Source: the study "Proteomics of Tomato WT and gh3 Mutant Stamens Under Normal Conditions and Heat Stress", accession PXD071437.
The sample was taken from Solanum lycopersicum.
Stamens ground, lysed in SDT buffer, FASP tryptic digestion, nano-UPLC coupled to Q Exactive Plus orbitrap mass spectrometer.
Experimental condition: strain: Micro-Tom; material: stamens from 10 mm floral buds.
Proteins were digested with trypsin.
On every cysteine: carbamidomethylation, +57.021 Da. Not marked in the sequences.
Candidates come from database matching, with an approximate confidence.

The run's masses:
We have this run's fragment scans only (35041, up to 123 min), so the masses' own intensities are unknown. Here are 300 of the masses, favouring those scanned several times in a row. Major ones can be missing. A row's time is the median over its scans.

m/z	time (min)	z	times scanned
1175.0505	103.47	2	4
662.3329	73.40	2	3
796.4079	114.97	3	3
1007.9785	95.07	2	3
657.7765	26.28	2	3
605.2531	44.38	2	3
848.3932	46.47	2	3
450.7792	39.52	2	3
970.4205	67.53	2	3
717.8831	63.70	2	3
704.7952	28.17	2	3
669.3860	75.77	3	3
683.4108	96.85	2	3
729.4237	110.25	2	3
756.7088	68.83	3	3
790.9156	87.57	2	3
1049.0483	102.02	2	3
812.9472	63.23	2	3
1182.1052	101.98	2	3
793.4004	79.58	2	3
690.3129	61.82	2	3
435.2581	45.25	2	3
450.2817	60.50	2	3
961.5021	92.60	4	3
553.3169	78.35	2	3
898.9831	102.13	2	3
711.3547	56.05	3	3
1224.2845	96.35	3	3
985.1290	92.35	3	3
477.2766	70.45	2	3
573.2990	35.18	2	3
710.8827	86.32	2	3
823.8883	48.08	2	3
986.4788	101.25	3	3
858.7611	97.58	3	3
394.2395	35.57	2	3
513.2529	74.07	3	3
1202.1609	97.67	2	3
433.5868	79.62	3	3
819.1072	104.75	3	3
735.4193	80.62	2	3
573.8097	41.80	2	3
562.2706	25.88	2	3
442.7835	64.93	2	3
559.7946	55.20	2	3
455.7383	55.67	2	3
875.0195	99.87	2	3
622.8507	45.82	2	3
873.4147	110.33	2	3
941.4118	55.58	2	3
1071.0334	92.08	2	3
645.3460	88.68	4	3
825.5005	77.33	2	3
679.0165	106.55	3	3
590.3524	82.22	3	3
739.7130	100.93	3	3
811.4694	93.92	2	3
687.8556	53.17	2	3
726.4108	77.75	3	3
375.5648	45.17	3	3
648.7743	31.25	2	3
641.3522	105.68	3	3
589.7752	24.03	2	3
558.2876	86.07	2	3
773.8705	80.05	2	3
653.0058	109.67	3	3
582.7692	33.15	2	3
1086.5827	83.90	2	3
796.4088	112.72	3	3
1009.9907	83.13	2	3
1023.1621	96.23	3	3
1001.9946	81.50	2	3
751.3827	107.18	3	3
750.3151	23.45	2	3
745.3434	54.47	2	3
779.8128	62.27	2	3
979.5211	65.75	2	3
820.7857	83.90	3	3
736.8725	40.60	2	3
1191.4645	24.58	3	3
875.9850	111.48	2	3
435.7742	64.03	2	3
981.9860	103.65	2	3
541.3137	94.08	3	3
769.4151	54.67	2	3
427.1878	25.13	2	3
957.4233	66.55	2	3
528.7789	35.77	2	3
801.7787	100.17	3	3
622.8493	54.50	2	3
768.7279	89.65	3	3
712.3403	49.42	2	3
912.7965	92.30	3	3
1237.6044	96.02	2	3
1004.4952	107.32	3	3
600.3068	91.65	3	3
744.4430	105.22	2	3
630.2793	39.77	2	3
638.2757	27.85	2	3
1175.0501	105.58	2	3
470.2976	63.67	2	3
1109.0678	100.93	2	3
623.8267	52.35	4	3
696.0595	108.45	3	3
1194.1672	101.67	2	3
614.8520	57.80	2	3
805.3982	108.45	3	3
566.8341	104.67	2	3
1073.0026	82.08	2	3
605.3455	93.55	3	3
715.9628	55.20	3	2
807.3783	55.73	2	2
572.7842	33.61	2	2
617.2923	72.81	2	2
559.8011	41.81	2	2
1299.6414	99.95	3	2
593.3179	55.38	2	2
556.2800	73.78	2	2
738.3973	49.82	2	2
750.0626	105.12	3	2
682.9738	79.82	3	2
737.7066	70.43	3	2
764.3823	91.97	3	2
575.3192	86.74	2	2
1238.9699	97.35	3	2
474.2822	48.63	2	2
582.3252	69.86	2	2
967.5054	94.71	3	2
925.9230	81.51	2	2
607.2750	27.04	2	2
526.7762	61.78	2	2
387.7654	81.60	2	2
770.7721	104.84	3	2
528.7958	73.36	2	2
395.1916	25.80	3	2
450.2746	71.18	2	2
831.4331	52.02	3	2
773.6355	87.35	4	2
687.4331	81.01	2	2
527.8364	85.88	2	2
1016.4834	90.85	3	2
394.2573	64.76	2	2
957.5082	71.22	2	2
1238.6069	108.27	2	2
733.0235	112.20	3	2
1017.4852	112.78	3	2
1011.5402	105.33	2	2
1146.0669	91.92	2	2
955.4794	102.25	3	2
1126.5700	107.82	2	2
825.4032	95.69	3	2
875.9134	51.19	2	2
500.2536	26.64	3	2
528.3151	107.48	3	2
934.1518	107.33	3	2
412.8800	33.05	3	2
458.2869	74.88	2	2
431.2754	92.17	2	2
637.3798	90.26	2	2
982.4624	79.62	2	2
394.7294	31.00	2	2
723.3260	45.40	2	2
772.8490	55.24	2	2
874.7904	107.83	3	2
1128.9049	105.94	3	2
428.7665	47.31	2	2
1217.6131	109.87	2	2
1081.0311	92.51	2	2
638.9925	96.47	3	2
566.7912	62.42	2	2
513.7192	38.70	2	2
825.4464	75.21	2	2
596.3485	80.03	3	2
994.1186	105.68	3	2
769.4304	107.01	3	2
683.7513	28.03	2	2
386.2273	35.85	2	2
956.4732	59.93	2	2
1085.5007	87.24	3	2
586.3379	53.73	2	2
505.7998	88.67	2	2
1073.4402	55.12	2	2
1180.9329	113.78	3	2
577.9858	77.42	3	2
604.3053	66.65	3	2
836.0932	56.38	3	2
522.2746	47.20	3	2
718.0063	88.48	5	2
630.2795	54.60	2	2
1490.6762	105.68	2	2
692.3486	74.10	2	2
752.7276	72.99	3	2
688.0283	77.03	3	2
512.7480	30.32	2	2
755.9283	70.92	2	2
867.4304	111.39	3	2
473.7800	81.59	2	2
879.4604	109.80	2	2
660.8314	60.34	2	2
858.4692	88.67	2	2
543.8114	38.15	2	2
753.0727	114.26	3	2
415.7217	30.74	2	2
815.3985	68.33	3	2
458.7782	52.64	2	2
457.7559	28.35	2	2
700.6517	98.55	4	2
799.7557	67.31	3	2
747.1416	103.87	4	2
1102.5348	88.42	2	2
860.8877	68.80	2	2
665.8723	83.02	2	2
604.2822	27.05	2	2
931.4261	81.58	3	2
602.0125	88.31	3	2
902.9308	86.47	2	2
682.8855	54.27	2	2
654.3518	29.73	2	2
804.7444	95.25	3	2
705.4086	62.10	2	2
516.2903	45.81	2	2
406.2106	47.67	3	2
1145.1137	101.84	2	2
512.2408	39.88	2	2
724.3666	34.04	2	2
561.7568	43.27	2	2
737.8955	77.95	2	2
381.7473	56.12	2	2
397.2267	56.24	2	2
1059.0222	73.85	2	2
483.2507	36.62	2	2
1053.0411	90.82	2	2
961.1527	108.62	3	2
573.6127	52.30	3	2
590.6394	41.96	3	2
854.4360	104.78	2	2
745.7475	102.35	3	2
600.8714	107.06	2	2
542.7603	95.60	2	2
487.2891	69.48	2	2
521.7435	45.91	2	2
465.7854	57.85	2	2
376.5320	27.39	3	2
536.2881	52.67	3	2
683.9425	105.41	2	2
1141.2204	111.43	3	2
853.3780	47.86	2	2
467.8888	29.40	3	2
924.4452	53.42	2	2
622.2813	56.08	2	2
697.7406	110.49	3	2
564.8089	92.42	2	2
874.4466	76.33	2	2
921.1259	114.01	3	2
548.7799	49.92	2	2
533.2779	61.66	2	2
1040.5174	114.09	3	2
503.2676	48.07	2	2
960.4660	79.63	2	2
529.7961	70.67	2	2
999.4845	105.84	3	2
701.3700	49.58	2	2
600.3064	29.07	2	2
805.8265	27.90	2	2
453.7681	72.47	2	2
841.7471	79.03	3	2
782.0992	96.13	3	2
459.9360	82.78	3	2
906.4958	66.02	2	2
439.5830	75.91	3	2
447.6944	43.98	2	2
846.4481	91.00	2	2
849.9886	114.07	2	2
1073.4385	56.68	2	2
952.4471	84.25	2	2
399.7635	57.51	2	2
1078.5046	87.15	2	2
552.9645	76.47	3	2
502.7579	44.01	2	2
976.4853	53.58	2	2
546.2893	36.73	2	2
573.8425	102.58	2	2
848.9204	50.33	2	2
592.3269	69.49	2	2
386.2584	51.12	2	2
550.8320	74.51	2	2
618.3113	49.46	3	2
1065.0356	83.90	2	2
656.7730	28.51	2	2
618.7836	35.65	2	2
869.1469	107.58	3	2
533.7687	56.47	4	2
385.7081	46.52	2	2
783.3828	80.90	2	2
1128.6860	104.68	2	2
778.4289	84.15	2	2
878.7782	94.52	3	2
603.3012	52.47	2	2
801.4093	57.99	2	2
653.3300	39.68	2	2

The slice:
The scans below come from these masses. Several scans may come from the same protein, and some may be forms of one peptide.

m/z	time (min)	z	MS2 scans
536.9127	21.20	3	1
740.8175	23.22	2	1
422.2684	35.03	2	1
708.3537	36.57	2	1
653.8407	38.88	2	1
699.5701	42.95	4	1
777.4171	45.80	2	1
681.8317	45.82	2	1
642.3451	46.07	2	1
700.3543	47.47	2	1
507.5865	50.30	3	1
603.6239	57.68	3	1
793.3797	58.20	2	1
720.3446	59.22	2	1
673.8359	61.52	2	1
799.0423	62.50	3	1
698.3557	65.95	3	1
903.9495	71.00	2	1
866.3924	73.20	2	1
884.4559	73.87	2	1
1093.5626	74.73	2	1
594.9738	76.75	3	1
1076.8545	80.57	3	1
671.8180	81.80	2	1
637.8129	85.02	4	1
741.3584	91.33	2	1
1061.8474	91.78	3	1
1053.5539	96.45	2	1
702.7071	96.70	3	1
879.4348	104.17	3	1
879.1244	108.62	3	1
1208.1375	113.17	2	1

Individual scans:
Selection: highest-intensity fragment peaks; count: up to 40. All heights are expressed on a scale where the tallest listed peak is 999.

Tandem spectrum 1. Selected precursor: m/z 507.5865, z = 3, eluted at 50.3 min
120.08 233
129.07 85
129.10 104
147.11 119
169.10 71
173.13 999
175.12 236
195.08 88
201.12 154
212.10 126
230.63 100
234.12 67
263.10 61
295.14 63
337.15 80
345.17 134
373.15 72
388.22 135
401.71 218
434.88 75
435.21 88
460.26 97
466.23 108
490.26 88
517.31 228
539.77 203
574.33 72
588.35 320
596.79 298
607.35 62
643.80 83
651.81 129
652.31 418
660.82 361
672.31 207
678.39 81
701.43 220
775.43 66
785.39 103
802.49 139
Candidate: SLQNFEIGGDRER
Reliability: near certain, 99%
From: fumarate hydratase (LOC101265278, A0A3Q7I742)
Matched peaks: 175.12 (y1); 460.26 (y3); 230.63 (y3 2+); 345.17 (y6 2+); 401.71 (y7 2+); 466.23 (y8 2+); 539.77 (y9 2+); 596.79 (y10 2+); 660.82 (y11 2+); 201.12 (b2); 672.31 (y6-NH3); 785.39 (y7-NH3); 651.81 (y11-H2O 2+); 652.31 (y11-NH3 2+); 173.13 (a2); 120.08 (imm F)

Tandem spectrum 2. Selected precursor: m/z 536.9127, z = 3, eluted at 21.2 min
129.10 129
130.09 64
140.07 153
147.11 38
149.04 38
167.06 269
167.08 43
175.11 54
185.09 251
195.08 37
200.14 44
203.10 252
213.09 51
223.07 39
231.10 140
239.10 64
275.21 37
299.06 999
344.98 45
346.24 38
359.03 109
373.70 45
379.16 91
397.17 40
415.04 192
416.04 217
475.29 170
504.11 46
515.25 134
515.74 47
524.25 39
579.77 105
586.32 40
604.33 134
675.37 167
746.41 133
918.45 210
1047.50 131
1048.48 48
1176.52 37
Candidate: ETTTEEGDAAEEAKK
Reliability: near certain, 99%
From: 40S ribosomal protein S8 (LOC101250510, A0A3Q7HJ03)
Matched peaks: 147.11 (y1); 275.21 (y2); 346.24 (y3); 475.29 (y4); 604.33 (y5); 675.37 (y6); 746.41 (y7); 373.70 (y7 2+); 918.45 (y9); 1047.50 (y10); 524.25 (y10 2+); 231.10 (b2); 129.10 (y1-H2O); 130.09 (y1-NH3); 586.32 (y5-H2O); 515.25 (y10-H2O 2+); 515.74 (y10-NH3 2+); 579.77 (y11-H2O 2+); 213.09 (b2-H2O); 203.10 (a2); 200.14 (internal AK)

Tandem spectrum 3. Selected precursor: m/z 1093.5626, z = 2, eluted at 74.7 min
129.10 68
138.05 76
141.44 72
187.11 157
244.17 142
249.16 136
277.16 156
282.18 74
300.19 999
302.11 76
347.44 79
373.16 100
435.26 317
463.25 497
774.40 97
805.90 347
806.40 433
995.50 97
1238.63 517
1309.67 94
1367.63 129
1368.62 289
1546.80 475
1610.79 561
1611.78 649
Candidate: SVLYIPGM[+15.9949]APLNNEDVVNPK
Reliability: very likely, 90%
From: DNA-directed RNA polymerase (A0A3Q7H7Q7)
Matched peaks: 244.17 (y2); 1238.63 (y11); 1309.67 (y12); 1610.79 (y15); 805.90 (y15 2+); 187.11 (b2); 300.19 (b3); 463.25 (b4); 129.10 (y1-H2O); 282.18 (b3-H2O); 435.26 (a4); 249.16 (internal LY-CO); 277.16 (internal LY); 302.11 (internal PGM[+15.9949]); 373.16 (internal PGM[+15.9949]A); 806.40 (y15 2+ isotope); 1611.78 (y15 isotope)

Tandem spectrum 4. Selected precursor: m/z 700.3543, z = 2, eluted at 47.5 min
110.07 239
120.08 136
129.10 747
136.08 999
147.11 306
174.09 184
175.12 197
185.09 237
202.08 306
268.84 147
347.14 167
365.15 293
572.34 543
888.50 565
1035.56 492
Candidate: NSYFGMKPTQVK
Reliability: very likely, 90%
From: UTP-monosaccharide-1-phosphate uridylyltransferase (A0A3Q7G5J5)
Matched peaks: 147.11 (y1); 572.34 (y5); 888.50 (y8); 1035.56 (y9); 202.08 (b2); 365.15 (b3); 129.10 (y1-H2O); 347.14 (b3-H2O); 174.09 (a2); 120.08 (imm F); 136.08 (imm Y)

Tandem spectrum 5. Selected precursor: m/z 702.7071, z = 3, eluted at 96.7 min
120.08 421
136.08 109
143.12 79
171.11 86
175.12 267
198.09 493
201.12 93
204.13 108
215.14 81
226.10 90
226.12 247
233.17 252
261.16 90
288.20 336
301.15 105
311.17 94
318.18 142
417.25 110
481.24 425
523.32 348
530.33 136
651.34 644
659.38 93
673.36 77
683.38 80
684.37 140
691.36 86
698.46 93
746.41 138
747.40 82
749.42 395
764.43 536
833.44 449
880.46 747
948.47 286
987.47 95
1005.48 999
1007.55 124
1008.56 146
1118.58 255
Candidate: FLSLTEPSLLGDSSELEIR
Reliability: near certain, 99%
From: DNA-directed RNA polymerase (A0A3Q7H7Q7)
Matched peaks: 175.12 (y1); 288.20 (y2); 417.25 (y3); 530.33 (y4); 659.38 (y5); 746.41 (y6); 833.44 (y7); 948.47 (y8); 1005.48 (y9); 1118.58 (y10); 261.16 (b2); 691.36 (b6); 987.47 (y9-H2O); 673.36 (b6-H2O); 233.17 (a2); 143.12 (internal LG-CO); 171.11 (internal LG); 201.12 (internal LS); 215.14 (internal LT); 120.08 (imm F)

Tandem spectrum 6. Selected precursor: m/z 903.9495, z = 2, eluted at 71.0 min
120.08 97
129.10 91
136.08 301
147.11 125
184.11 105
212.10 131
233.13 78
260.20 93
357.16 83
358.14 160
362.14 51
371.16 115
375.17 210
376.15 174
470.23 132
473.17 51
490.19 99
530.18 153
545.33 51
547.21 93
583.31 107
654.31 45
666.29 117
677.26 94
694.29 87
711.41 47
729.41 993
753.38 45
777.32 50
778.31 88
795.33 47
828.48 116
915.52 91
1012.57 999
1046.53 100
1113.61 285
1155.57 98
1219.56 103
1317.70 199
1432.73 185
Candidate: NPYDGFTPSVPSGEVLK
Reliability: near certain, 99%
From: UTP-monosaccharide-1-phosphate uridylyltransferase (A0A3Q7G5J5)
Matched peaks: 147.11 (y1); 260.20 (y2); 545.33 (y5); 729.41 (y7); 828.48 (y8); 915.52 (y9); 1012.57 (y10); 1113.61 (y11); 1317.70 (y13); 1432.73 (y14); 212.10 (b2); 375.17 (b3); 490.19 (b4); 547.21 (b5); 694.29 (b6); 795.33 (b7); 129.10 (y1-H2O); 711.41 (y7-H2O); 357.16 (b3-H2O); 358.14 (b3-NH3); 473.17 (b4-NH3); 530.18 (b5-NH3); 677.26 (b6-NH3); 777.32 (b7-H2O); 184.11 (a2); 666.29 (a6); 371.16 (internal PSGE); 376.15 (internal PYD); 470.23 (internal PSGEV); 583.31 (internal PSGEVL); 120.08 (imm F); 136.08 (imm Y)

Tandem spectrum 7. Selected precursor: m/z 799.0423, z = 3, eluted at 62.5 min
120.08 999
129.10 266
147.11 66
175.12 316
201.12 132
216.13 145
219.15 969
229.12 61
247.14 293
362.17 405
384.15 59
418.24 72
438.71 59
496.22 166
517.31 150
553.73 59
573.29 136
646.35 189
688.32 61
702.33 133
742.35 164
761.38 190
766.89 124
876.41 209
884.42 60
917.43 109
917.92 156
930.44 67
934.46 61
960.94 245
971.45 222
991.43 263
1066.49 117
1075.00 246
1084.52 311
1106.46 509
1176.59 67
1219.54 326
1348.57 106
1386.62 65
Candidate: FVDISKEDLELDDDDEVKDR
Reliability: near certain, 99%
From: DNA-directed RNA polymerase (A0A3Q7H7Q7)
Matched peaks: 175.12 (y1); 418.24 (y3); 517.31 (y4); 646.35 (y5); 761.38 (y6); 876.41 (y7); 438.71 (y7 2+); 991.43 (y8); 496.22 (y8 2+); 1106.46 (y9); 553.73 (y9 2+); 1219.54 (y10); 917.43 (y15 2+); 960.94 (y16 2+); 1075.00 (y18 2+); 247.14 (b2); 362.17 (b3); 934.46 (b8); 1176.59 (b10); 1066.49 (y18-NH3 2+); 219.15 (a2); 201.12 (internal IS); 216.13 (internal SK); 229.12 (internal DI); 120.08 (imm F); 917.92 (y15 2+ isotope)

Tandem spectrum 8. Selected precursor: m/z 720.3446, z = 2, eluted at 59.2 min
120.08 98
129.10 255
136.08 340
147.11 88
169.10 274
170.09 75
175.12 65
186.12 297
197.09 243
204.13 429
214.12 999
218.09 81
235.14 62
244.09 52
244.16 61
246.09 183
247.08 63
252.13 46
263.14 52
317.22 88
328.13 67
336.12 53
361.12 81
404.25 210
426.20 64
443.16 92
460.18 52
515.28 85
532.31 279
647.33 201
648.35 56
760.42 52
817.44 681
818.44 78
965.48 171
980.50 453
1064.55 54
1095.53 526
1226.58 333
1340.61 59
Candidate: VNMDYGLDQSIGK
Reliability: near certain, 99%
From: fumarate hydratase (LOC101265278, A0A3Q7I742)
Matched peaks: 147.11 (y1); 204.13 (y2); 317.22 (y3); 404.25 (y4); 532.31 (y5); 647.33 (y6); 760.42 (y7); 817.44 (y8); 980.50 (y9); 1095.53 (y10); 1226.58 (y11); 1340.61 (y12); 214.12 (b2); 460.18 (b4); 129.10 (y1-H2O); 515.28 (y5-NH3); 197.09 (b2-NH3); 328.13 (b3-NH3); 443.16 (b4-NH3); 186.12 (a2); 218.09 (internal NM-CO); 244.09 (internal DQ); 246.09 (internal NM); 247.08 (internal MD); 336.12 (internal DYG); 361.12 (internal NMD); 136.08 (imm Y)

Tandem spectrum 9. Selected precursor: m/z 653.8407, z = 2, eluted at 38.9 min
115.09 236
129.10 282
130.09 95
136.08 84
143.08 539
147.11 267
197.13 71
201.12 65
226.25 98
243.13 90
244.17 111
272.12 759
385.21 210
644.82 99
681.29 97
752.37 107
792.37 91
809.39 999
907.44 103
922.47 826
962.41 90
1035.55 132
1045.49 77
Candidate: AAEILGYNRGDK
Reliability: near certain, 99%
From: fumarate hydratase (LOC101265278, A0A3Q7I742)
Matched peaks: 147.11 (y1); 752.37 (y6); 809.39 (y7); 922.47 (y8); 1035.55 (y9); 143.08 (b2); 272.12 (b3); 385.21 (b4); 129.10 (y1-H2O); 130.09 (y1-NH3); 115.09 (a2); 243.13 (internal EI); 136.08 (imm Y)

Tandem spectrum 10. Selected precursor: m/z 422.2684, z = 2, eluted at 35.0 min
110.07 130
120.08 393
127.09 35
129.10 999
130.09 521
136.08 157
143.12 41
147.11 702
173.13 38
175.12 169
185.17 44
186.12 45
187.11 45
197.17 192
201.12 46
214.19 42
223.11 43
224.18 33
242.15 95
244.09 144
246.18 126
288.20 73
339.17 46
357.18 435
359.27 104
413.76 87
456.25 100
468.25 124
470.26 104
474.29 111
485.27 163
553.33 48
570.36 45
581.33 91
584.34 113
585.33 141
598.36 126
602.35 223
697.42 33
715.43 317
Candidate: KIQDLVK
Reliability: near certain, 99%
From: DNA-directed RNA polymerase (A0A3Q7H7Q7)
Matched peaks: 147.11 (y1); 246.18 (y2); 359.27 (y3); 474.29 (y4); 602.35 (y5); 715.43 (y6); 485.27 (b4); 598.36 (b5); 697.42 (b6); 129.10 (y1-H2O); 130.09 (y1-NH3); 584.34 (y5-H2O); 585.33 (y5-NH3); 224.18 (b2-H2O); 468.25 (b4-NH3); 581.33 (b5-NH3); 214.19 (a2); 570.36 (a5); 413.76 (precursor-NH3 2+); 242.15 (internal IQ); 244.09 (internal QD); 357.18 (internal IQD); 456.25 (internal QDLV); 470.26 (internal IQDL)

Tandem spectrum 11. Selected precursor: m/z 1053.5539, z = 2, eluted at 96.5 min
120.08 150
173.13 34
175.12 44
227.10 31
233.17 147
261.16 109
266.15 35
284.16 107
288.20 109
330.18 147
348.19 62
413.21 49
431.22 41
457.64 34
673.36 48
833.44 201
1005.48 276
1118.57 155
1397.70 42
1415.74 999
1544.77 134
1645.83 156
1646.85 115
Same neutral mass as scan 5, in a different charge state and at about the same time. The peaks in common include that scan's b2, y1, y2, y7, y9 and y10.
Candidate: FLSLTEPSLLGDSSELEIR
Reliability: near certain, 99%
From: DNA-directed RNA polymerase (A0A3Q7H7Q7)
Matched peaks: 175.12 (y1); 288.20 (y2); 833.44 (y7); 1005.48 (y9); 1118.57 (y10); 1415.74 (y13); 1544.77 (y14); 1645.83 (y15); 261.16 (b2); 348.19 (b3); 330.18 (b3-H2O); 673.36 (b6-H2O); 233.17 (a2); 227.10 (internal EP); 120.08 (imm F)

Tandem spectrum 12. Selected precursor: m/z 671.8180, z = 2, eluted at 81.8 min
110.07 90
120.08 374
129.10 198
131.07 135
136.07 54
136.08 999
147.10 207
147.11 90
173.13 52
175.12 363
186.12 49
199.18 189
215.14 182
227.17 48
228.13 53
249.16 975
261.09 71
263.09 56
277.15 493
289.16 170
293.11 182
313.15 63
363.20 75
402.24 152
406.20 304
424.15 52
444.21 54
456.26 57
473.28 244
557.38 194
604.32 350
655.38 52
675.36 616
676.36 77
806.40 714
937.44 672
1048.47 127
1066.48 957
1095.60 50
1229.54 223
Candidate: IYEMMAMALGGR
Reliability: near certain, 99%
From: DNA-directed RNA polymerase (A0A3Q7H7Q7)
Matched peaks: 175.12 (y1); 289.16 (y3); 402.24 (y4); 473.28 (y5); 604.32 (y6); 675.36 (y7); 806.40 (y8); 937.44 (y9); 1066.48 (y10); 1229.54 (y11); 277.15 (b2); 406.20 (b3); 456.26 (y5-NH3); 1048.47 (y10-H2O); 249.16 (a2); 228.13 (internal LGG); 261.09 (internal EM); 263.09 (internal MM); 293.11 (internal YE); 424.15 (internal YEM); 136.08 (imm Y)

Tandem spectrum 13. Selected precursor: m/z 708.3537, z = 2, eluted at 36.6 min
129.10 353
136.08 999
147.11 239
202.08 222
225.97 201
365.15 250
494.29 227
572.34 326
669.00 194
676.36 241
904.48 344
Compared with scan 4, the neutral mass is about 16.00 Da heavier. Shared peaks include scan 4's b2, b3, y1 and y5. Shifted by that mass: scan 4's y8 to 904.48.
Candidate: NSYFGM[+15.9949]KPTQVK
Reliability: very likely, 90%
From: UTP-monosaccharide-1-phosphate uridylyltransferase (A0A3Q7G5J5)
Matched peaks: 147.11 (y1); 572.34 (y5); 904.48 (y8); 202.08 (b2); 365.15 (b3); 129.10 (y1-H2O); 136.08 (imm Y)

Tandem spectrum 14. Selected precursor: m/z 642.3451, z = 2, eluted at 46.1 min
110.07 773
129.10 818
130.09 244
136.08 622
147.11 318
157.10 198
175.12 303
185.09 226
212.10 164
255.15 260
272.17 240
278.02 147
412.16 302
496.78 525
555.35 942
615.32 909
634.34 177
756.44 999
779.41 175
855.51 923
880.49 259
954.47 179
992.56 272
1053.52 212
Candidate: QYHVNSLAVPR
Reliability: near certain, 99%
From: UTP-monosaccharide-1-phosphate uridylyltransferase (A0A3Q7G5J5)
Matched peaks: 175.12 (y1); 272.17 (y2); 555.35 (y5); 756.44 (y7); 855.51 (y8); 992.56 (y9); 496.78 (y9 2+); 255.15 (y2-NH3); 412.16 (b3-NH3); 110.07 (imm H); 136.08 (imm Y)

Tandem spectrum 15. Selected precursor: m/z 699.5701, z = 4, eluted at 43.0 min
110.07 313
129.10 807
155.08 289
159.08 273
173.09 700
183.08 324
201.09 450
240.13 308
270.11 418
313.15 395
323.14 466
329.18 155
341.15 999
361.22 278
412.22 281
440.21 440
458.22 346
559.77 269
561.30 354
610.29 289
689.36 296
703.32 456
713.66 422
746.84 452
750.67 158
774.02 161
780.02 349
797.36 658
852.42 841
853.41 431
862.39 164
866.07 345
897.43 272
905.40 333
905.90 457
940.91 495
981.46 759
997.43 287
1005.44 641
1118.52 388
Candidate: EASAVAEKEASETSGETHEYQAEVSR
Reliability: near certain, 99%
From: DNA-directed RNA polymerase (A0A3Q7H7Q7)
Matched peaks: 361.22 (y3); 561.30 (y5); 689.36 (y6); 852.42 (y7); 981.46 (y8); 1118.52 (y9); 559.77 (y9 2+); 610.29 (y10 2+); 703.32 (y12 2+); 746.84 (y13 2+); 797.36 (y14 2+); 905.40 (y16 2+); 940.91 (y17 2+); 1005.44 (y18 2+); 780.02 (y21 3+); 201.09 (b2); 458.22 (b5); 183.08 (b2-H2O); 270.11 (b3-H2O); 341.15 (b4-H2O); 440.21 (b5-H2O); 897.43 (b9-H2O); 173.09 (a2); 159.08 (internal AS); 329.18 (internal AEK); 110.07 (imm H); 905.90 (y16 2+ isotope)

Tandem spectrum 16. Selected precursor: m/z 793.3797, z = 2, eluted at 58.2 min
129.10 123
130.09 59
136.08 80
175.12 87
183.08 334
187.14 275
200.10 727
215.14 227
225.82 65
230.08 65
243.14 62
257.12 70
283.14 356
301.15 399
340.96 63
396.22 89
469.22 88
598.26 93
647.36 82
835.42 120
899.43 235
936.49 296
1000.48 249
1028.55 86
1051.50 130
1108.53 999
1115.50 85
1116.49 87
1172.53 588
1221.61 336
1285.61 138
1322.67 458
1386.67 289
Candidate: AQTLGDTSTLEFM[+15.9949]R
Reliability: near certain, 99%
From: DNA-directed RNA polymerase (A0A3Q7H7Q7)
Matched peaks: 175.12 (y1); 469.22 (y3); 598.26 (y4); 899.43 (y7); 1000.48 (y8); 1115.50 (y9); 1172.53 (y10); 1285.61 (y11); 1386.67 (y12); 200.10 (b2); 301.15 (b3); 1051.50 (y9-CH4SO); 1108.53 (y10-CH4SO); 1221.61 (y11-CH4SO); 1322.67 (y12-CH4SO); 183.08 (b2-NH3); 283.14 (b3-H2O); 396.22 (b4-H2O); 187.14 (internal TL-CO); 215.14 (internal TL)

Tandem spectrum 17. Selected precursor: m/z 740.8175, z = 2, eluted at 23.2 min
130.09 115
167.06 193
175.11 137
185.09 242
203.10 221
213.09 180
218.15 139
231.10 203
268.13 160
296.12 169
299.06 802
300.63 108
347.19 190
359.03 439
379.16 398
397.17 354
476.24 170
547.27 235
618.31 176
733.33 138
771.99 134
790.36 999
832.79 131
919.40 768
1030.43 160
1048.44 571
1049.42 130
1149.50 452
Relative to scan 2, this peptide measures about 128.10 Da lighter. Shared peaks include scan 2's b2. Moved by the same mass: scan 2's y3 to 218.15 (y2 here), y4 to 347.19 (y3 here), y5 to 476.24 (y4 here), y6 to 547.27 (y5 here), y7 to 618.31 (y6 here).
Candidate: ETTTEEGDAAEEAK
Reliability: near certain, 99%
From: 40S ribosomal protein S8 (LOC101250510, A0A3Q7HJ03)
Matched peaks: 218.15 (y2); 347.19 (y3); 476.24 (y4); 547.27 (y5); 618.31 (y6); 733.33 (y7); 790.36 (y8); 919.40 (y9); 1048.44 (y10); 1149.50 (y11); 231.10 (b2); 130.09 (y1-NH3); 1030.43 (y10-H2O); 213.09 (b2-H2O); 203.10 (a2)

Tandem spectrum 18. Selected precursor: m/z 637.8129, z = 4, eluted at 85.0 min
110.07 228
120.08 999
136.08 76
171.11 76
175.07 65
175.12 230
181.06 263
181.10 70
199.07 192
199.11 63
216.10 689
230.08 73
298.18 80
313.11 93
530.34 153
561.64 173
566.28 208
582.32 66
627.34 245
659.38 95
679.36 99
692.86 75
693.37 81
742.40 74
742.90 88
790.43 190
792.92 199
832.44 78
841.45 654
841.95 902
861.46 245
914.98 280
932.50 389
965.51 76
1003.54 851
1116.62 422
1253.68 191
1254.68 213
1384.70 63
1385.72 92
Candidate: SQSSNDTFPTVMHIAAAMELNKR
Reliability: likely, 80%
Alternatives: SQSSNDTFPTVMHIAAAMEINKR - long shot, 20%
From: fumarate hydratase (LOC101265278, A0A3Q7I742)
Matched peaks, assuming the first: 175.12 (y1); 530.34 (y4); 659.38 (y5); 790.43 (y6); 861.46 (y7); 932.50 (y8); 1003.54 (y9); 1116.62 (y10); 1253.68 (y11); 627.34 (y11 2+); 692.86 (y12 2+); 742.40 (y13 2+); 792.92 (y14 2+); 841.45 (y15 2+); 914.98 (y16 2+); 965.51 (y17 2+); 216.10 (b2); 832.44 (y15-H2O 2+); 199.07 (b2-NH3); 171.11 (internal PT-CO); 175.07 (internal SS); 181.10 (internal PT-H2O); 199.11 (internal PT); 230.08 (internal ND); 298.18 (internal PTV); 566.28 (internal PTVMH); 679.36 (internal PTVMHI); 110.07 (imm H); 120.08 (imm F); 693.37 (y12 2+ isotope); 742.90 (y13 2+ isotope); 841.95 (y15 2+ isotope); 1254.68 (y11 isotope)

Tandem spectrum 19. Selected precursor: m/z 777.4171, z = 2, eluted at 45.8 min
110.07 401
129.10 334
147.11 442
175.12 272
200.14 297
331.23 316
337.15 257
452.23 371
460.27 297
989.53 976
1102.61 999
Candidate: NLSHLSSQQVELAK
Reliability: very likely, 90%
From: UTP-monosaccharide-1-phosphate uridylyltransferase (A0A3Q7G5J5)
Matched peaks: 147.11 (y1); 331.23 (y3); 460.27 (y4); 989.53 (y9); 1102.61 (y10); 452.23 (b4); 129.10 (y1-H2O); 200.14 (a2); 110.07 (imm H)

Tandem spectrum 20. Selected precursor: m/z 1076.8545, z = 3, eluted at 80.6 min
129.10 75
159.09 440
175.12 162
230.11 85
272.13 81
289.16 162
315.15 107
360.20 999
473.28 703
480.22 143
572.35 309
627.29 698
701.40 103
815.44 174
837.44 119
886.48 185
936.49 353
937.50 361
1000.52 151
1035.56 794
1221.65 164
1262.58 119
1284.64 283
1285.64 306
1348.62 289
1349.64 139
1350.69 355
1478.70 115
Candidate: LNDHFPLVVWQTGSGTQSNM[+15.9949]NANEVIANR
Reliability: near certain, 99%
From: fumarate hydratase (LOC101265278, A0A3Q7I742)
Matched peaks: 175.12 (y1); 289.16 (y2); 360.20 (y3); 473.28 (y4); 572.35 (y5); 701.40 (y6); 815.44 (y7); 886.48 (y8); 1000.52 (y9); 1348.62 (y12); 480.22 (b4); 627.29 (b5); 837.44 (b7); 936.49 (b8); 1035.56 (b9); 1221.65 (b10); 272.13 (y2-NH3); 230.11 (internal QT); 315.15 (internal WQ); 159.09 (imm W); 937.50 (b8 isotope)

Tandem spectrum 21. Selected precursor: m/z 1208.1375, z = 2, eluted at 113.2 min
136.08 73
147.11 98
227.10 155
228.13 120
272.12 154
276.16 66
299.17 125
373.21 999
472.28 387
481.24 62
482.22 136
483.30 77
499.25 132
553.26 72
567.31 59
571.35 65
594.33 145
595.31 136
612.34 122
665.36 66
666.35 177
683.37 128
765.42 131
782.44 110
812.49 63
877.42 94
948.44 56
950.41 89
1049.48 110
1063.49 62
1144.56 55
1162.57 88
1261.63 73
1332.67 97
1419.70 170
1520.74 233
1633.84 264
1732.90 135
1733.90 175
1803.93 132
Candidate: EAALNLAVLTSEEFDQLVVPEK
Reliability: near certain, 99%
From: fumarate hydratase (LOC101265278, A0A3Q7I742)
Matched peaks: 147.11 (y1); 276.16 (y2); 373.21 (y3); 472.28 (y4); 571.35 (y5); 812.49 (y7); 1332.67 (y11); 1419.70 (y12); 1520.74 (y13); 1633.84 (y14); 1732.90 (y15); 1803.93 (y16); 272.12 (b3); 499.25 (b5); 612.34 (b6); 683.37 (b7); 782.44 (b8); 481.24 (b5-H2O); 482.22 (b5-NH3); 594.33 (b6-H2O); 595.31 (b6-NH3); 665.36 (b7-H2O); 666.35 (b7-NH3); 765.42 (b8-NH3); 227.10 (internal PE); 228.13 (internal LN); 299.17 (internal ALN); 1733.90 (y15 isotope)

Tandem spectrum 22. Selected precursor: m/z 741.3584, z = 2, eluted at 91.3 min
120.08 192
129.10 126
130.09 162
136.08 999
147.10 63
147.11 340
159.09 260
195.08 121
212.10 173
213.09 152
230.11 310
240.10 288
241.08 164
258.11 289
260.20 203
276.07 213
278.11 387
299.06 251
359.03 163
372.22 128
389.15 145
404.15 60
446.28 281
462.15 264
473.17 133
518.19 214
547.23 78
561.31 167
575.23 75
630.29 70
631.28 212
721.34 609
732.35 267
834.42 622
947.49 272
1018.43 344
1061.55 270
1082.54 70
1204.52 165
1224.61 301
Candidate: QEYNLLCDWIK
Reliability: near certain, 99%
From: DNA-directed RNA polymerase (A0A3Q7H7Q7)
Matched peaks: 147.11 (y1); 260.20 (y2); 446.28 (y3); 561.31 (y4); 721.34 (y5); 834.42 (y6); 947.49 (y7); 1061.55 (y8); 1224.61 (y9); 258.11 (b2); 129.10 (y1-H2O); 130.09 (y1-NH3); 240.10 (b2-H2O); 241.08 (b2-NH3); 404.15 (b3-NH3); 518.19 (b4-NH3); 630.29 (b5-H2O); 631.28 (b5-NH3); 1018.43 (b8-H2O); 1204.52 (b9-H2O); 230.11 (a2); 732.35 (precursor-H2O 2+); 276.07 (internal CD); 278.11 (internal YN); 389.15 (internal LCD); 462.15 (internal CDW); 575.23 (internal LCDW); 136.08 (imm Y); 159.09 (imm W)

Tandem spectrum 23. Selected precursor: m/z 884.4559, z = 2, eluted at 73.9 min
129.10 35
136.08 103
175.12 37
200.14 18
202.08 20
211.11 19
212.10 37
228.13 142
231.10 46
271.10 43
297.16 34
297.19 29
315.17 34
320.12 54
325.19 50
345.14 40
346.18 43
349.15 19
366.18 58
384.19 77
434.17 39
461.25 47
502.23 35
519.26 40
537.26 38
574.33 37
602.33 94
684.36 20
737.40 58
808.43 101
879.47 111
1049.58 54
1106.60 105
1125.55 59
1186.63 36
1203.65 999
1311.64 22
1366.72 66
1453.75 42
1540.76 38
Candidate: LNSSYPGGLAAYINTAR
Reliability: near certain, 99%
From: UTP-monosaccharide-1-phosphate uridylyltransferase (A0A3Q7G5J5)
Matched peaks: 175.12 (y1); 461.25 (y4); 574.33 (y5); 737.40 (y6); 808.43 (y7); 879.47 (y8); 1049.58 (y10); 1106.60 (y11); 1203.65 (y12); 602.33 (y12 2+); 1366.72 (y13); 1453.75 (y14); 228.13 (b2); 315.17 (b3); 1186.63 (y12-NH3); 211.11 (b2-NH3); 297.16 (b3-H2O); 384.19 (b4-H2O); 200.14 (a2); 202.08 (internal NS); 212.10 (internal PGG); 325.19 (internal PGGL); 136.08 (imm Y)

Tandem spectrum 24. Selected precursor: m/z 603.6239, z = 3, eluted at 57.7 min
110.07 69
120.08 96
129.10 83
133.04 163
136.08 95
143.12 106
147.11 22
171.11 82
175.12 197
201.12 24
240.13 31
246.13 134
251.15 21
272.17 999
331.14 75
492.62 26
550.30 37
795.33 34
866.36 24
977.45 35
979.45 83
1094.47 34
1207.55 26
Candidate: VACLDDNEAHLALDPR
Reliability: likely, 70%
From: UTP-monosaccharide-1-phosphate uridylyltransferase (A0A3Q7G5J5), if the peptide is right
Matched peaks: 175.12 (y1); 272.17 (y2); 171.11 (b2); 331.14 (b3); 143.12 (a2); 251.15 (internal HL); 110.07 (imm H); 133.04 (imm C(cam))

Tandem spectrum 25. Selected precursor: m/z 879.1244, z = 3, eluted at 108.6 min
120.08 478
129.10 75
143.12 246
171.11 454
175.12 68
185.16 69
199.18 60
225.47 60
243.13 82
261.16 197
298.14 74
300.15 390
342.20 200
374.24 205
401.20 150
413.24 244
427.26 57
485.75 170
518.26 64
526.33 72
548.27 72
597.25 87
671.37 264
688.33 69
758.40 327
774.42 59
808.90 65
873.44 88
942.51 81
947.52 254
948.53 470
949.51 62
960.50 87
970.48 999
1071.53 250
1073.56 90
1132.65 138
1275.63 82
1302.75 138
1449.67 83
Candidate: AVELLFDTALISSGFTPDSPAELGGK
Reliability: near certain, 99%
From: DNA-directed RNA polymerase (A0A3Q7H7Q7)
Matched peaks: 261.16 (y3); 374.24 (y4); 671.37 (y7); 758.40 (y8); 873.44 (y9); 970.48 (y10); 485.75 (y10 2+); 1071.53 (y11); 1275.63 (y13); 1449.67 (y15); 171.11 (b2); 300.15 (b3); 413.24 (b4); 526.33 (b5); 960.50 (b9); 129.10 (y1-H2O); 942.51 (b9-H2O); 143.12 (a2); 243.13 (internal EL); 298.14 (internal PAE); 342.20 (internal VEL); 401.20 (internal DTAL); 597.25 (internal PDSPAE); 120.08 (imm F)

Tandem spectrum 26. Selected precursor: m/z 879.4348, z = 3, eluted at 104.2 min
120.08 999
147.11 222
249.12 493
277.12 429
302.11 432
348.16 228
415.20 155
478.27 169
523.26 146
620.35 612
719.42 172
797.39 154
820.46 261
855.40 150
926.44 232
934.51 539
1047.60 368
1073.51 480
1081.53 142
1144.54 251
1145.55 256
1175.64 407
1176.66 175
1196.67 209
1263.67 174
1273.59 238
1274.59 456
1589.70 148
Candidate: FEALAAHDAFAETSGALNTVAASLMK
Reliability: near certain, 99%
From: fumarate hydratase (LOC101265278, A0A3Q7I742)
Matched peaks: 147.11 (y1); 478.27 (y4); 620.35 (y6); 719.42 (y7); 820.46 (y8); 934.51 (y9); 1047.60 (y10); 1175.64 (y12); 277.12 (b2); 348.16 (b3); 855.40 (b8); 926.44 (b9); 1073.51 (b10); 1144.54 (b11); 1273.59 (b12); 249.12 (a2); 120.08 (imm F); 1145.55 (b11 isotope)

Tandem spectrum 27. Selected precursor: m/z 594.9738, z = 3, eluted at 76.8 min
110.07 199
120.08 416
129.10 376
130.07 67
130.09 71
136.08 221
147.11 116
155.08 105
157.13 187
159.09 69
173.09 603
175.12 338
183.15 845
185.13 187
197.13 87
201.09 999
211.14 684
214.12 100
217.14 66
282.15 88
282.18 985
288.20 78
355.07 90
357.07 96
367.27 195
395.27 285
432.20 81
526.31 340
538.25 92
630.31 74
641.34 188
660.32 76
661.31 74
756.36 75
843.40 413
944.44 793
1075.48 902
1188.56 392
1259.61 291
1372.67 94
Candidate: AEIPLAIMTSDDTHLR
Reliability: near certain, 99%
From: UTP-monosaccharide-1-phosphate uridylyltransferase (A0A3Q7G5J5)
Matched peaks: 175.12 (y1); 288.20 (y2); 526.31 (y4); 641.34 (y5); 756.36 (y6); 843.40 (y7); 944.44 (y8); 1075.48 (y9); 538.25 (y9 2+); 1188.56 (y10); 1259.61 (y11); 630.31 (y11 2+); 1372.67 (y12); 201.09 (b2); 173.09 (a2); 157.13 (internal LA-CO); 183.15 (internal IP-CO); 185.13 (internal LA); 211.14 (internal IP); 282.18 (internal PLA); 395.27 (internal IPLA); 110.07 (imm H)

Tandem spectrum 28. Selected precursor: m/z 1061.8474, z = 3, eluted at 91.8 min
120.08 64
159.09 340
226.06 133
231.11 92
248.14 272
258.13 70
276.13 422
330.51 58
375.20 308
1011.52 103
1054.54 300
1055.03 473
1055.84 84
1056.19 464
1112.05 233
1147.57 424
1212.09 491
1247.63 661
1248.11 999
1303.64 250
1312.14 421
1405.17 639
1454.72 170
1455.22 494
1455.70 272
Candidate: QFVWEAEADSSSYVIREETNPENLLTR
Reliability: very likely, 90%
From: DNA-directed RNA polymerase (A0A3Q7H7Q7)
Matched peaks: 1054.54 (y18 2+); 1112.05 (y19 2+); 1147.57 (y20 2+); 1212.09 (y21 2+); 1312.14 (y23 2+); 1405.17 (y24 2+); 1454.72 (y25 2+); 276.13 (b2); 375.20 (b3); 258.13 (b2-H2O); 248.14 (a2); 1055.84 (precursor-H2O 3+); 120.08 (imm F); 159.09 (imm W); 1055.03 (y18 2+ isotope); 1455.22 (y25 2+ isotope)

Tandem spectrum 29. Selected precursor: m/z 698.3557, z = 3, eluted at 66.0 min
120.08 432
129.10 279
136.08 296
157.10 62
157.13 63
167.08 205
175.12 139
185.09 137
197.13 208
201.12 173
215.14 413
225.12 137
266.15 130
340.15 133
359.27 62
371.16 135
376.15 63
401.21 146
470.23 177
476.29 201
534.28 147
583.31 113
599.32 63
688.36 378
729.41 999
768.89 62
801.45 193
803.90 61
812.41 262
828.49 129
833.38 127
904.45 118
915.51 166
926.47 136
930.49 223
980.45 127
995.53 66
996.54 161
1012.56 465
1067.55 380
Relative to scan 6, this peptide measures about 286.16 Da heavier. The peaks in common include scan 6's y7, y8, y9 and y10. Moved by the same mass: that scan's b5 to 833.38 (b8 here), b6 to 980.45 (b9 here).
Candidate: TGKNPYDGFTPSVPSGEVLK
Reliability: very likely, 90%
From: UTP-monosaccharide-1-phosphate uridylyltransferase (A0A3Q7G5J5)
Matched peaks: 359.27 (y3); 729.41 (y7); 828.49 (y8); 915.51 (y9); 1012.56 (y10); 401.21 (b4); 833.38 (b8); 980.45 (b9); 129.10 (y1-H2O); 995.53 (y10-NH3); 371.16 (internal PSGE); 376.15 (internal PYD); 470.23 (internal PSGEV); 583.31 (internal PSGEVL); 120.08 (imm F); 136.08 (imm Y)

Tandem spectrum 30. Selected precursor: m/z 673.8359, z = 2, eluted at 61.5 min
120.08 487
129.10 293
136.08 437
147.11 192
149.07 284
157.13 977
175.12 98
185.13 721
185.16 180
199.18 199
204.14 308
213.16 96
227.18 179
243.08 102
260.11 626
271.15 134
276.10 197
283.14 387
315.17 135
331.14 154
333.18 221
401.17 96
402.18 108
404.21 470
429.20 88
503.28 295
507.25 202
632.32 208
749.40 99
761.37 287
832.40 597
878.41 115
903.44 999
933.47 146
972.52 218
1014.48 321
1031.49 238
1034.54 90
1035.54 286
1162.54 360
Candidate: AIMQAAEEVAEGK
Reliability: near certain, 99%
From: fumarate hydratase (LOC101265278, A0A3Q7I742)
Matched peaks: 147.11 (y1); 204.14 (y2); 333.18 (y3); 404.21 (y4); 503.28 (y5); 632.32 (y6); 761.37 (y7); 832.40 (y8); 903.44 (y9); 1031.49 (y10); 1162.54 (y11); 185.13 (b2); 1014.48 (b10); 129.10 (y1-H2O); 315.17 (y3-H2O); 507.25 (y10-H2O 2+); 157.13 (a2); 260.11 (internal MQ); 331.14 (internal MQA); 402.18 (internal MQAA); 429.20 (internal AEEV)

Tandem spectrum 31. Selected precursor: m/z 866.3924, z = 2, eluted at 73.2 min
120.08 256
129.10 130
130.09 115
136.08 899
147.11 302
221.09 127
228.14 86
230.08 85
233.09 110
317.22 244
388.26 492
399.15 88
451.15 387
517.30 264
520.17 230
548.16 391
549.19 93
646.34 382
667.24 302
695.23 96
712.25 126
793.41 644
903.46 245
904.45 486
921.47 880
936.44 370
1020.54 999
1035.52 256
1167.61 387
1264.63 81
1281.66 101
Candidate: YGDDNFVQFEEAGIK
Reliability: very likely, 90%
From: UTP-monosaccharide-1-phosphate uridylyltransferase (A0A3Q7G5J5)
Matched peaks: 147.11 (y1); 317.22 (y3); 388.26 (y4); 517.30 (y5); 646.34 (y6); 793.41 (y7); 921.47 (y8); 1020.54 (y9); 1167.61 (y10); 1281.66 (y11); 221.09 (b2); 451.15 (b4); 712.25 (b6); 129.10 (y1-H2O); 130.09 (y1-NH3); 903.46 (y8-H2O); 904.45 (y8-NH3); 1264.63 (y11-NH3); 548.16 (b5-NH3); 695.23 (b6-NH3); 228.14 (internal VQ); 230.08 (internal DN); 120.08 (imm F); 136.08 (imm Y)

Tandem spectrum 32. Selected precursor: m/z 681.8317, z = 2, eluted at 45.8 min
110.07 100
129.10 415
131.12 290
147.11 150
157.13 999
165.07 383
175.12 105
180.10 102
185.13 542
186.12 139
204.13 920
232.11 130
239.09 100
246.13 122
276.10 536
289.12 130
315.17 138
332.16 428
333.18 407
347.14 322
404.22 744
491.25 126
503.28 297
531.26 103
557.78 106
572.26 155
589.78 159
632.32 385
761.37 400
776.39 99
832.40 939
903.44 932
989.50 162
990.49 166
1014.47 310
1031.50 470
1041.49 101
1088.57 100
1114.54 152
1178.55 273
Relative to scan 30, the neutral mass is about 15.99 Da heavier. Shared peaks include scan 30's y3, y4, y5, y6, y7, y8, y9 and y10. Shifted by that mass: scan 30's y11 to 1178.55.
Candidate: AIM[+15.9949]QAAEEVAEGK
Reliability: near certain, 99%
From: fumarate hydratase (LOC101265278, A0A3Q7I742)
Matched peaks: 147.11 (y1); 204.13 (y2); 333.18 (y3); 404.22 (y4); 503.28 (y5); 632.32 (y6); 761.37 (y7); 832.40 (y8); 903.44 (y9); 1031.50 (y10); 1178.55 (y11); 589.78 (y11 2+); 185.13 (b2); 332.16 (b3); 531.26 (b5); 129.10 (y1-H2O); 186.12 (y2-H2O); 315.17 (y3-H2O); 1014.47 (y10-NH3); 1114.54 (y11-CH4SO); 157.13 (a2); 276.10 (internal M[+15.9949]Q); 347.14 (internal M[+15.9949]QA)

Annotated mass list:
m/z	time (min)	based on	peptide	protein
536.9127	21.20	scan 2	ETTTEEGDAAEEAKK	40S ribosomal protein S8 (A0A3Q7HJ03)
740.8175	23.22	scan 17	ETTTEEGDAAEEAK	40S ribosomal protein S8 (A0A3Q7HJ03)
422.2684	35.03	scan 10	KIQDLVK	DNA-directed RNA polymerase (A0A3Q7H7Q7)
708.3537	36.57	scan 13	NSYFGM[+15.9949]KPTQVK	UTP-monosaccharide-1-phosphate uridylyltransferase (A0A3Q7G5J5)
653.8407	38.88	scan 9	AAEILGYNRGDK	fumarate hydratase (A0A3Q7I742)
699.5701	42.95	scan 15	EASAVAEKEASETSGETHEYQAEVSR	DNA-directed RNA polymerase (A0A3Q7H7Q7)
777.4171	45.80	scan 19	NLSHLSSQQVELAK	UTP-monosaccharide-1-phosphate uridylyltransferase (A0A3Q7G5J5)
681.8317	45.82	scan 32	AIM[+15.9949]QAAEEVAEGK	fumarate hydratase (A0A3Q7I742)
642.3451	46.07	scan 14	QYHVNSLAVPR	UTP-monosaccharide-1-phosphate uridylyltransferase (A0A3Q7G5J5)
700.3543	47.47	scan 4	NSYFGMKPTQVK	UTP-monosaccharide-1-phosphate uridylyltransferase (A0A3Q7G5J5)
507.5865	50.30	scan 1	SLQNFEIGGDRER	fumarate hydratase (A0A3Q7I742)
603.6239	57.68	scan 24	VACLDDNEAHLALDPR (uncertain)	UTP-monosaccharide-1-phosphate uridylyltransferase (A0A3Q7G5J5), if the peptide is right
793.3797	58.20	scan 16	AQTLGDTSTLEFM[+15.9949]R	DNA-directed RNA polymerase (A0A3Q7H7Q7)
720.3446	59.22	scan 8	VNMDYGLDQSIGK	fumarate hydratase (A0A3Q7I742)
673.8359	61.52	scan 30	AIMQAAEEVAEGK	fumarate hydratase (A0A3Q7I742)
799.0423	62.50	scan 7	FVDISKEDLELDDDDEVKDR	DNA-directed RNA polymerase (A0A3Q7H7Q7)
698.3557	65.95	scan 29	TGKNPYDGFTPSVPSGEVLK	UTP-monosaccharide-1-phosphate uridylyltransferase (A0A3Q7G5J5)
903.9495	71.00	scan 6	NPYDGFTPSVPSGEVLK	UTP-monosaccharide-1-phosphate uridylyltransferase (A0A3Q7G5J5)
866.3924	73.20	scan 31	YGDDNFVQFEEAGIK	UTP-monosaccharide-1-phosphate uridylyltransferase (A0A3Q7G5J5)
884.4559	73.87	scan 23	LNSSYPGGLAAYINTAR	UTP-monosaccharide-1-phosphate uridylyltransferase (A0A3Q7G5J5)
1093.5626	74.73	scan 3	SVLYIPGM[+15.9949]APLNNEDVVNPK	DNA-directed RNA polymerase (A0A3Q7H7Q7)
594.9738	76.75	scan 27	AEIPLAIMTSDDTHLR	UTP-monosaccharide-1-phosphate uridylyltransferase (A0A3Q7G5J5)
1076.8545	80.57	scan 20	LNDHFPLVVWQTGSGTQSNM[+15.9949]NANEVIANR	fumarate hydratase (A0A3Q7I742)
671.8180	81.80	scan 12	IYEMMAMALGGR	DNA-directed RNA polymerase (A0A3Q7H7Q7)
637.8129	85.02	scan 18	SQSSNDTFPTVMHIAAAMELNKR (I or L uncertain)	fumarate hydratase (A0A3Q7I742)
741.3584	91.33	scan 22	QEYNLLCDWIK	DNA-directed RNA polymerase (A0A3Q7H7Q7)
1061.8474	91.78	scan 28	QFVWEAEADSSSYVIREETNPENLLTR	DNA-directed RNA polymerase (A0A3Q7H7Q7)
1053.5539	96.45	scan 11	FLSLTEPSLLGDSSELEIR	DNA-directed RNA polymerase (A0A3Q7H7Q7)
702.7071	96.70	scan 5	FLSLTEPSLLGDSSELEIR	DNA-directed RNA polymerase (A0A3Q7H7Q7)
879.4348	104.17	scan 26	FEALAAHDAFAETSGALNTVAASLMK	fumarate hydratase (A0A3Q7I742)
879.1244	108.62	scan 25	AVELLFDTALISSGFTPDSPAELGGK	DNA-directed RNA polymerase (A0A3Q7H7Q7)
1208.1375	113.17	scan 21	EAALNLAVLTSEEFDQLVVPEK	fumarate hydratase (A0A3Q7I742)

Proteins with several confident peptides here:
- Scans 1, 8, 9, 18, 20, 21, 26, 30 and 32: 8 peptides of fumarate hydratase (LOC101265278, A0A3Q7I742). These scans cover residues 59-71, 90-156, 167-189, 295-320 and 467-488 of its 494 residues.
- Scans 2 and 17: 2 peptides of 40S ribosomal protein S8 (LOC101250510, A0A3Q7HJ03). These scans cover residues 133-147 of its 220 residues.
- Scans 3, 5, 7, 10, 11, 12, 15, 16, 22, 25 and 28: 10 peptides of DNA-directed RNA polymerase (A0A3Q7H7Q7). These scans cover residues 70-95, 167-185, 270-296, 317-323, 378-397, 612-631, 635-645, 685-698 and 731-768 of its 1799 residues.
- Scans 4, 6, 13, 14, 19, 23, 27, 29 and 31: 8 peptides of UTP-monosaccharide-1-phosphate uridylyltransferase (A0A3Q7G5J5). These scans cover residues 79-92, 126-142, 150-184, 269-284, 292-303 and 386-396 of its 414 residues. Scan 24 may belong here too.